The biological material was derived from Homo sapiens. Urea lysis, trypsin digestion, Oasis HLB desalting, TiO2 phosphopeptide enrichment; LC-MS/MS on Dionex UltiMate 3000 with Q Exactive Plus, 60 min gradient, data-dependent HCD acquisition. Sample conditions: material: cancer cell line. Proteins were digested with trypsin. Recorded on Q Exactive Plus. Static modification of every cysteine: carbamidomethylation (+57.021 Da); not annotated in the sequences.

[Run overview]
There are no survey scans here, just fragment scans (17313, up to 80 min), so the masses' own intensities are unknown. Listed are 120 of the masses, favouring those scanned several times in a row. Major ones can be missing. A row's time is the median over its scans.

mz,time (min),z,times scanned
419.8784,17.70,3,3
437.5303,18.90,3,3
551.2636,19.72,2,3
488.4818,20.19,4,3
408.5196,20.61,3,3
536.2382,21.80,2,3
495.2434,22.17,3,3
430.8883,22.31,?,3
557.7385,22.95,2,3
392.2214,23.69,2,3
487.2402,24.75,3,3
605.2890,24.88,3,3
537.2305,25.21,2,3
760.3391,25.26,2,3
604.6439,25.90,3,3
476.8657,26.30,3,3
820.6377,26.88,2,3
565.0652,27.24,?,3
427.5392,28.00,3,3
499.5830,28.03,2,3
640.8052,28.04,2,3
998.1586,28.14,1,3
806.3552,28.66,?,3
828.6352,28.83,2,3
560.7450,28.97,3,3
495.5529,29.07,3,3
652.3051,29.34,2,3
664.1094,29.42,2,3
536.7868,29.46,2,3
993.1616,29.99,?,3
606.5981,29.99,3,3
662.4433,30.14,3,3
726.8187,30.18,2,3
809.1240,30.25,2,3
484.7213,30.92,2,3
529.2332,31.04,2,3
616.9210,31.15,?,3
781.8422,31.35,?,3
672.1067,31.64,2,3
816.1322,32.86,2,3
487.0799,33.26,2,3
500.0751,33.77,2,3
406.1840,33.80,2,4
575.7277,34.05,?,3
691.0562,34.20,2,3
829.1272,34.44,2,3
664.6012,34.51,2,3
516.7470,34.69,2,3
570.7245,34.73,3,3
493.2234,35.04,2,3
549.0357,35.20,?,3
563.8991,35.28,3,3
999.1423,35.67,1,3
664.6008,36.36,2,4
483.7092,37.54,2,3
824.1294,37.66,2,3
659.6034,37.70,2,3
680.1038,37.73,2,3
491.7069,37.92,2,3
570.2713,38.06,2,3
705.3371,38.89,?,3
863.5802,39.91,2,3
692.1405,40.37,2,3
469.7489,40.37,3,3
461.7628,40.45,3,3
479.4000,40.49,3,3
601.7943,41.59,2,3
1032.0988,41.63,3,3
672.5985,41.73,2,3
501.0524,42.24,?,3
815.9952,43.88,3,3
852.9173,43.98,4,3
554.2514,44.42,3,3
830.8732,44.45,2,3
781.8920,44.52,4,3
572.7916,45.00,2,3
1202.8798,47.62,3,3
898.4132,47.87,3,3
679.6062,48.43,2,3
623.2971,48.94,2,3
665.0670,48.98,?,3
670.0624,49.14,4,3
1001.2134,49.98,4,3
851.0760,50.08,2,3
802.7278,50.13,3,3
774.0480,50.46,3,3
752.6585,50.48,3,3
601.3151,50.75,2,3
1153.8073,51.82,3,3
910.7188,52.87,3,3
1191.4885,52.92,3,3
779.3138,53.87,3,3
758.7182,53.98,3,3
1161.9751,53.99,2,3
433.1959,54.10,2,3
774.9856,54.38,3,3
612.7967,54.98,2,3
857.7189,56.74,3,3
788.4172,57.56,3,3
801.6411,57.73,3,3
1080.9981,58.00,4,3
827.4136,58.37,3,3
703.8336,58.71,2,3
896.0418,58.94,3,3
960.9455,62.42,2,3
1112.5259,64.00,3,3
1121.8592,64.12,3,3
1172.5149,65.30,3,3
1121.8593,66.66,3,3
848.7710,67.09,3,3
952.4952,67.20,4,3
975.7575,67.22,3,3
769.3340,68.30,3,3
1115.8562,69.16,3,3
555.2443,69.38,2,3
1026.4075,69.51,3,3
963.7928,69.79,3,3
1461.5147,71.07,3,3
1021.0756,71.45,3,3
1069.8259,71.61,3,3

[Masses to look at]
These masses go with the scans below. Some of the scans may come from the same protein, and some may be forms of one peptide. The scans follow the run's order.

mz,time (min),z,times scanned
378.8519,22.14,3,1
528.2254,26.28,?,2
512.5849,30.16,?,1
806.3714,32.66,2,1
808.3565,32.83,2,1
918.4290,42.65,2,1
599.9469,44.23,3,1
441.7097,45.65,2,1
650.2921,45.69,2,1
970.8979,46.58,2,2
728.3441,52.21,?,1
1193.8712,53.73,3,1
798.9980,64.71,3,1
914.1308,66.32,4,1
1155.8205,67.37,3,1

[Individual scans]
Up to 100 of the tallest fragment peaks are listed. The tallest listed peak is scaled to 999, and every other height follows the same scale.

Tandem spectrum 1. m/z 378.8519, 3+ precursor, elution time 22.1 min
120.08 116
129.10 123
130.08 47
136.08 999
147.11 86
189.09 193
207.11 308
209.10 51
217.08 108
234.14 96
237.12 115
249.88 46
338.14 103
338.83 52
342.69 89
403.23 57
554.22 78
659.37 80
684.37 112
Marked peaks: -
Potential peptides: unknown

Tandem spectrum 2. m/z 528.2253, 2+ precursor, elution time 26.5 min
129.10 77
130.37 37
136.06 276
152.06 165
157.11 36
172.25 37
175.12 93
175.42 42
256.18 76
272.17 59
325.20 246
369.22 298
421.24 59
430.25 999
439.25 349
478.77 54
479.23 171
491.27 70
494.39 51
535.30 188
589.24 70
Marked peaks:
m/z 157.11: y1-H2O
m/z 175.12: y1
m/z 256.18: b2
m/z 272.17: y2
m/z 325.20: b3-H3PO4
m/z 369.22: y3
m/z 479.23: precursor-H3PO4(2+)
m/z 535.30: y5-H3PO4
m/z 589.24: b5-H3PO4
Potential peptides:
#1 RVS[Phospho]PS[Phospho]PPR	0.99
From: Zinc finger protein 318 (ZNF318, Q5VUA4)

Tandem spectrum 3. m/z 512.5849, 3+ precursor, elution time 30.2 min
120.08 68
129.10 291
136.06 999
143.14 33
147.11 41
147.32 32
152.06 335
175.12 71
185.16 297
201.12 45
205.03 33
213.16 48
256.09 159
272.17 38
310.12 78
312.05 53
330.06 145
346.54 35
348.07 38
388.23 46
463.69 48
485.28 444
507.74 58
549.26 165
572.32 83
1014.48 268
Marked peaks:
m/z 175.12: y1
m/z 185.16: a2
m/z 213.16: b2
m/z 388.23: y4
m/z 485.28: y5
m/z 507.74: y10(2+)
m/z 549.26: y11-H3PO4(2+)
m/z 572.32: y6
m/z 1014.48: y10
Potential peptides:
#1 VLKT[Phospho]PGCQSPGVGR	0.99
From: Axin-2 (AXIN2, Q9Y2T1)

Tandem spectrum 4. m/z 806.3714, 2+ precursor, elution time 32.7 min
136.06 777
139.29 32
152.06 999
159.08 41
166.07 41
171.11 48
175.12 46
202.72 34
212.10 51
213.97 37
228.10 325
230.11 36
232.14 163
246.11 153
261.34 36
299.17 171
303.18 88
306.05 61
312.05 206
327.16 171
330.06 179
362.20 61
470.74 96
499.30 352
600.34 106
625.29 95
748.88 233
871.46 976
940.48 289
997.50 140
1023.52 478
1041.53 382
Marked peaks:
m/z 159.08: b2
m/z 171.11: internal VA
m/z 175.12: y1
m/z 212.10: internal QT-H2O
m/z 228.10: b3-H2O
m/z 230.11: internal QT
m/z 232.14: y2
m/z 246.11: b3
m/z 303.18: y3
m/z 327.16: b4-H2O
m/z 470.74: y10-H3PO4(2+)
m/z 499.30: y5
m/z 600.34: y6
m/z 625.29: y12-H2O(2+)
m/z 871.46: y9
m/z 940.48: y10-H3PO4
m/z 1041.53: y11-H3PO4
Potential peptides:
#1 TGSVQTS[Phospho]PSSTPVAGR	0.99
From: Regulating synaptic membrane exocytosis protein 2 (RIMS2, Q9UQ26)

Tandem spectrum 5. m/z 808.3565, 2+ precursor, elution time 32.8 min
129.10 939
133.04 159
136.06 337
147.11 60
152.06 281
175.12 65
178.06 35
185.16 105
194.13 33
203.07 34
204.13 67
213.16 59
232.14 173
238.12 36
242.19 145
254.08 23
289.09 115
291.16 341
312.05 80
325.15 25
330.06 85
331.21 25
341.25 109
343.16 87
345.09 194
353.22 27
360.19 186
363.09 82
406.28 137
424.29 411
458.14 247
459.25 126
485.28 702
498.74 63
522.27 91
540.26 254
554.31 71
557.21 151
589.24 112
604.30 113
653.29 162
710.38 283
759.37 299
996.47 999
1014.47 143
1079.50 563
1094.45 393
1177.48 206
Compared with scan 3, this peptide measures about 79.97 Da heavier. Recurring here: that scan's b2, y1 and y5. Moved by the same mass: that scan's y10 to 1094.45.
Marked peaks:
m/z 133.04: Imm-C(cam)
m/z 175.12: y1
m/z 185.16: a2
m/z 213.16: b2
m/z 232.14: y2
m/z 242.19: internal LK
m/z 289.09: internal CQ
m/z 331.21: y3
m/z 341.25: b3
m/z 424.29: b4-H3PO4
m/z 485.28: y5
m/z 498.74: y10-H3PO4(2+)
m/z 522.27: b4
m/z 554.31: y6-H3PO4
m/z 557.21: b9-H2O(2+)
m/z 589.24: y11-H3PO4(2+)
m/z 653.29: y12-H3PO4(2+)
m/z 759.37: precursor-H3PO4(2+)
m/z 996.47: y10-H3PO4
m/z 1094.45: y10
m/z 1177.48: y11-H3PO4
Potential peptides:
#1 VLKT[Phospho]PGCQS[Phospho]PGVGR	0.99
From: Axin-2 (AXIN2, Q9Y2T1)

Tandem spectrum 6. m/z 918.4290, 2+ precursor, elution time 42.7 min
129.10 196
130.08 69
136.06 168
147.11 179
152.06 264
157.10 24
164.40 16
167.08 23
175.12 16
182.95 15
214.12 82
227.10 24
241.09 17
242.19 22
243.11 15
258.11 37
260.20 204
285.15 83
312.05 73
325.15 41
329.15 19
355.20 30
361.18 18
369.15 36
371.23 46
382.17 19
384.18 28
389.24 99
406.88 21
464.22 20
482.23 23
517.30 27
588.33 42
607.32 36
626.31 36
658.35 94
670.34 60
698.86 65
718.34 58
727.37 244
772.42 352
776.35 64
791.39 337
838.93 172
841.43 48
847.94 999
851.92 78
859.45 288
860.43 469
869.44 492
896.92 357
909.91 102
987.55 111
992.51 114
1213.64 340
Marked peaks: -
Potential peptides: not identified

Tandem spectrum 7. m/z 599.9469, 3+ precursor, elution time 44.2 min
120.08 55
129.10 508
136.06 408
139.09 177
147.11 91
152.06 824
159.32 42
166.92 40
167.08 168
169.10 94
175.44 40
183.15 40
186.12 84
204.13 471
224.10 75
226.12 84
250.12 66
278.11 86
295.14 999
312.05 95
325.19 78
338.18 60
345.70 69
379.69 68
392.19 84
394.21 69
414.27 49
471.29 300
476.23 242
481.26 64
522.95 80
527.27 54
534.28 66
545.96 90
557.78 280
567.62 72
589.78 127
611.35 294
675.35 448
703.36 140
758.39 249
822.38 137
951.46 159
Marked peaks:
m/z 129.10: y1-H2O
m/z 147.11: y1
m/z 167.08: b2-H3PO4
m/z 169.10: internal PA
m/z 186.12: y2-H2O
m/z 204.13: y2
m/z 226.12: internal PQ
m/z 295.14: b3-H3PO4
m/z 325.19: internal PQV
m/z 338.18: y7(2+)
m/z 345.70: b7-H3PO4(2+)
m/z 394.21: b4-H3PO4
m/z 414.27: y4
m/z 471.29: y5
m/z 557.78: y12-CH4SO(2+)
m/z 589.78: y12(2+)
m/z 611.35: y7-CH4SO
m/z 675.35: y7
m/z 703.36: y14(2+)
m/z 758.39: y15-H2O(2+)
m/z 822.38: y8
Potential peptides:
#1 S[Phospho]PQVKPASTM[Oxidation]GM[Oxidation]GPLGK	0.99
From: Treacle protein (TCOF1, Q13428)

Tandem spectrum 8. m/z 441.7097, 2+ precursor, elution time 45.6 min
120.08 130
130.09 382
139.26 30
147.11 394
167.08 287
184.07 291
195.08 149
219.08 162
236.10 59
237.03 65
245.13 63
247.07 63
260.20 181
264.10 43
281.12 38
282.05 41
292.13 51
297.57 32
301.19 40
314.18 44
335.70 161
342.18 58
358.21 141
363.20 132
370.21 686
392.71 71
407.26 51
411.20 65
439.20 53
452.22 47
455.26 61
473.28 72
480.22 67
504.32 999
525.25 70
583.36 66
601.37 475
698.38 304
Marked peaks:
m/z 120.08: Imm-F
m/z 130.09: y1-NH3
m/z 147.11: y1
m/z 184.07: b2-H3PO4
m/z 245.13: internal PF
m/z 260.20: y2
m/z 281.12: b3-H3PO4
m/z 282.05: b2
m/z 301.19: y5(2+)
m/z 335.70: y6-H3PO4(2+)
m/z 342.18: internal PPF
m/z 358.21: internal PFL
m/z 407.26: y3
m/z 455.26: internal PPFL
m/z 504.32: y4
m/z 525.25: b5-H3PO4
m/z 601.37: y5
Potential peptides:
#1 NS[Phospho]PPFLK	0.99
From: Zinc finger protein 318 (ZNF318, Q5VUA4)

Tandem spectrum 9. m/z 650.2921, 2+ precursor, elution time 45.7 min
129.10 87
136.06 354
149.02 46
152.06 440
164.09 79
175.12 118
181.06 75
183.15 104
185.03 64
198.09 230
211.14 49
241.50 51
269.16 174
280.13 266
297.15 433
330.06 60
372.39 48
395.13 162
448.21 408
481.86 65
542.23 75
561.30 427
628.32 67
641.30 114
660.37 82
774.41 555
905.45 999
Marked peaks:
m/z 175.12: y1
m/z 198.09: b2-H3PO4
m/z 297.15: b3-H3PO4
m/z 395.13: b3
m/z 448.21: y4
m/z 542.23: b5-H3PO4
m/z 561.30: y5
m/z 641.30: b6-H3PO4
m/z 660.37: y6
m/z 774.41: y7
m/z 905.45: y8
Potential peptides:
#1 S[Phospho]QVMNVIGSER	0.99
From: Dedicator of cytokinesis protein 1 (DOCK1, Q14185)

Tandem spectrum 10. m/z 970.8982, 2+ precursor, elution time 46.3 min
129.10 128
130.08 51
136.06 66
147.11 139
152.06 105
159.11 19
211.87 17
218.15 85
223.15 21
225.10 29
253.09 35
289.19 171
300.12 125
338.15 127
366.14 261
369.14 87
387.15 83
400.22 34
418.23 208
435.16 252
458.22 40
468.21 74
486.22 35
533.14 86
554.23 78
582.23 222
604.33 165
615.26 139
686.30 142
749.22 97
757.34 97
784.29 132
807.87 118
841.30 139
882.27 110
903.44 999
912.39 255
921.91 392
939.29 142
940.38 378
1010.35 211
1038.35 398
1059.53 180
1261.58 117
Marked peaks:
m/z 129.10: y1-H2O
m/z 130.08: y1-NH3
m/z 147.11: y1
m/z 218.15: y2
m/z 225.10: internal DH-CO
m/z 253.09: internal DH
m/z 289.19: y3
m/z 300.12: internal PSD
m/z 338.15: a3
m/z 366.14: b3
m/z 387.15: internal PSDS
m/z 400.22: y4-H2O
m/z 418.23: y4
m/z 435.16: b4-H3PO4
m/z 486.22: internal PSDSV
m/z 533.14: b4
m/z 582.23: b5-H3PO4
m/z 604.33: y6
m/z 615.26: internal PSDSVE
m/z 749.22: b6-H2O
m/z 784.29: b7-H3PO4
m/z 807.87: y16-H3PO4(2+)
m/z 841.30: b8-H3PO4
m/z 882.27: b7
m/z 903.44: y9
m/z 921.91: precursor-H3PO4(2+)
m/z 939.29: b8
m/z 940.38: b9-H3PO4
m/z 1010.35: a9
m/z 1038.35: b9
m/z 1059.53: y11
m/z 1261.58: y13
Potential peptides:
#1 [Acetyl]-ADHS[Phospho]FSDGVPSDSVEAAK	0.99
From: Nucleosome assembly protein 1-like 4 (NAP1L4, Q99733)

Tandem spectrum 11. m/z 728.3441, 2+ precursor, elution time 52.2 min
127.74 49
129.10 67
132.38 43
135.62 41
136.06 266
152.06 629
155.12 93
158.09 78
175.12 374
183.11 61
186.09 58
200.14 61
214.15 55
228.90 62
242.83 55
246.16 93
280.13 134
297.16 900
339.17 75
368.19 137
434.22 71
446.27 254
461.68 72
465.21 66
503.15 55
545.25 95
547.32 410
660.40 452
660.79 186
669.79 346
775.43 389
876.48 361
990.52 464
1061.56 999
Marked peaks:
m/z 158.09: y1-NH3
m/z 175.12: y1
m/z 183.11: b2-H3PO4
m/z 186.09: internal NA
m/z 246.16: y2
m/z 297.16: b3-H3PO4
m/z 368.19: b4-H3PO4
m/z 446.27: y4
m/z 547.32: y5
m/z 660.40: y6
m/z 775.43: y7
m/z 876.48: y8
m/z 990.52: y9
m/z 1061.56: y10
Potential peptides:
#1 S[Phospho]LNANTDITSLAR	0.99
From: Kinesin-associated protein 3 (KIFAP3, Q92845)

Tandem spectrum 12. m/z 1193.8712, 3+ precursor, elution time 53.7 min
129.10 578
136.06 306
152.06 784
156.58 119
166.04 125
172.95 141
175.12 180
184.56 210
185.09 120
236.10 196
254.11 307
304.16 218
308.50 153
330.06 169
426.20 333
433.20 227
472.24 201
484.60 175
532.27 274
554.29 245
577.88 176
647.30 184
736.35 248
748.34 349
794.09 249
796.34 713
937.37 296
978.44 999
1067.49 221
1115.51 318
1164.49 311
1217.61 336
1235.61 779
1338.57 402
Marked peaks:
m/z 156.58: b3-NH3(2+)
m/z 175.12: y1
m/z 304.16: y2
m/z 426.20: internal PGAAE
m/z 433.20: y3
m/z 472.24: internal PSSLS
m/z 532.27: y4
m/z 554.29: b6
m/z 647.30: y5
m/z 736.35: b8-H2O
m/z 748.34: y6
m/z 796.34: y14-H3PO4(2+)
m/z 937.37: y16(2+)
m/z 978.44: y8
m/z 1164.49: y9
m/z 1217.61: b13-H2O
m/z 1235.61: b13
m/z 1338.57: y11
Potential peptides:
#1 EAKPGAAEPEVGVPSSLSPSS[Phospho]PSSSWTETDVEER	0.60
#2 EAKPGAAEPEVGVPSSLSPSSPS[Phospho]SSWTETDVEER	0.15
#3 EAKPGAAEPEVGVPSSLSPS[Phospho]SPSSSWTETDVEER	0.05
#4 none of these	0.20
From: 2',5'-phosphodiesterase 12 (PDE12, Q6L8Q7), if the peptide is right

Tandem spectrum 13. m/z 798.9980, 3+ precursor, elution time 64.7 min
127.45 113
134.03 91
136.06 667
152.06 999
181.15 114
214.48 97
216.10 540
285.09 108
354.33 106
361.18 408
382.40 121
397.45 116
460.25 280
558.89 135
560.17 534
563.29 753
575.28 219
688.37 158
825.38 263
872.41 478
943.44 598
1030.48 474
Marked peaks:
m/z 216.10: b2
m/z 361.18: y3
m/z 460.25: y4
m/z 575.28: y5
m/z 688.37: y6
m/z 872.41: y8-H3PO4
m/z 943.44: y9-H3PO4
m/z 1030.48: y10-H3PO4
Potential peptides:
#1 SQSSSLLDM[Oxidation]GNMSAS[Phospho]DLDVADR	0.90
From: Isoform 2 of Exocyst complex component 1 (EXOC1, Q9NV70-2) (or a close relative)

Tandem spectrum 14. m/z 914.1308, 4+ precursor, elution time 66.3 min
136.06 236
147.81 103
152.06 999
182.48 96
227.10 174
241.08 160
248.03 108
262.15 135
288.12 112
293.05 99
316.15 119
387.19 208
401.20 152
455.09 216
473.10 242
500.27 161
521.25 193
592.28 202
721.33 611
Marked peaks:
m/z 262.15: y2
m/z 288.12: internal TDA
m/z 316.15: b3
m/z 387.19: b4
m/z 401.20: internal TDAL
m/z 500.27: b5
m/z 521.25: y4
m/z 592.28: y5
m/z 721.33: y6
Potential peptides:
#1 VTDALPEPEPPGAM[Oxidation]AAS[Phospho]EDEEEEEEALEAMQSR	0.60
#2 none of these	0.40
From: Charged multivesicular body protein 3 (CHMP3, Q9Y3E7), if the peptide is right

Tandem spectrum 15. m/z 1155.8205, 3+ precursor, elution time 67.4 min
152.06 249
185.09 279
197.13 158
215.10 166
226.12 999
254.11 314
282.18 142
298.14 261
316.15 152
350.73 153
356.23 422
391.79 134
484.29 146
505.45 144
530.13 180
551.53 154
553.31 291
Marked peaks:
m/z 185.09: y2-H3PO4
m/z 215.10: b2
m/z 282.18: internal PLA
m/z 298.14: b3-H2O
m/z 316.15: b3
m/z 530.13: y4
Potential peptides:
#1 VDTFPQPLAAPQCHTLLAPEMEDNEMSCS[Phospho]P	0.50
#2 none of these	0.50
From: tRNA (cytidine(32)/guanosine(34)-2'-O)-methyltransferase (FTSJ1, Q9UET6), if the peptide is right

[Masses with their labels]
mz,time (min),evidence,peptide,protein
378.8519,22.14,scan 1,unknown,-
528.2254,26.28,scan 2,RVS[Phospho]PS[Phospho]PPR,ZNF318
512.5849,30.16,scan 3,VLKT[Phospho]PGCQSPGVGR,AXIN2
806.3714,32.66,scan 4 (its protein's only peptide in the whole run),TGSVQTS[Phospho]PSSTPVAGR,RIMS2 (rests on one peptide)
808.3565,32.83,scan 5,VLKT[Phospho]PGCQS[Phospho]PGVGR,AXIN2
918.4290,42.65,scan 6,unknown,-
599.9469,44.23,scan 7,S[Phospho]PQVKPASTM[Oxidation]GM[Oxidation]GPLGK,TCOF1
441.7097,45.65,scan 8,NS[Phospho]PPFLK,ZNF318
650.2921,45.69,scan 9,S[Phospho]QVMNVIGSER,DOCK1
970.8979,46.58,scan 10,[Acetyl]-ADHS[Phospho]FSDGVPSDSVEAAK,NAP1L4
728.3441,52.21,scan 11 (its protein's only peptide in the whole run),S[Phospho]LNANTDITSLAR,KIFAP3 (rests on one peptide)
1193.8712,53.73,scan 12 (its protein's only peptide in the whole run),EAKPGAAEPEVGVPSSLSPSS[Phospho]PSSSWTETDVEER (uncertain),"PDE12, if the peptide is right (rests on one peptide)"
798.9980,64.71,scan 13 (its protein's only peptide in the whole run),SQSSSLLDM[Oxidation]GNMSAS[Phospho]DLDVADR,EXOC1 (or a close relative) (rests on one peptide)
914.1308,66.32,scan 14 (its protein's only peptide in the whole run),VTDALPEPEPPGAM[Oxidation]AAS[Phospho]EDEEEEEEALEAMQSR (uncertain),"CHMP3, if the peptide is right (rests on one peptide)"
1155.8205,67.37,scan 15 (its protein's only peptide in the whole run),VDTFPQPLAAPQCHTLLAPEMEDNEMSCS[Phospho]P (uncertain),"FTSJ1, if the peptide is right (rests on one peptide)"

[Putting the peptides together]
- Scans 2 and 8: 2 peptides of Zinc finger protein 318 (ZNF318, Q5VUA4). These scans cover residues 77-84 and 708-714 of its 2279 residues.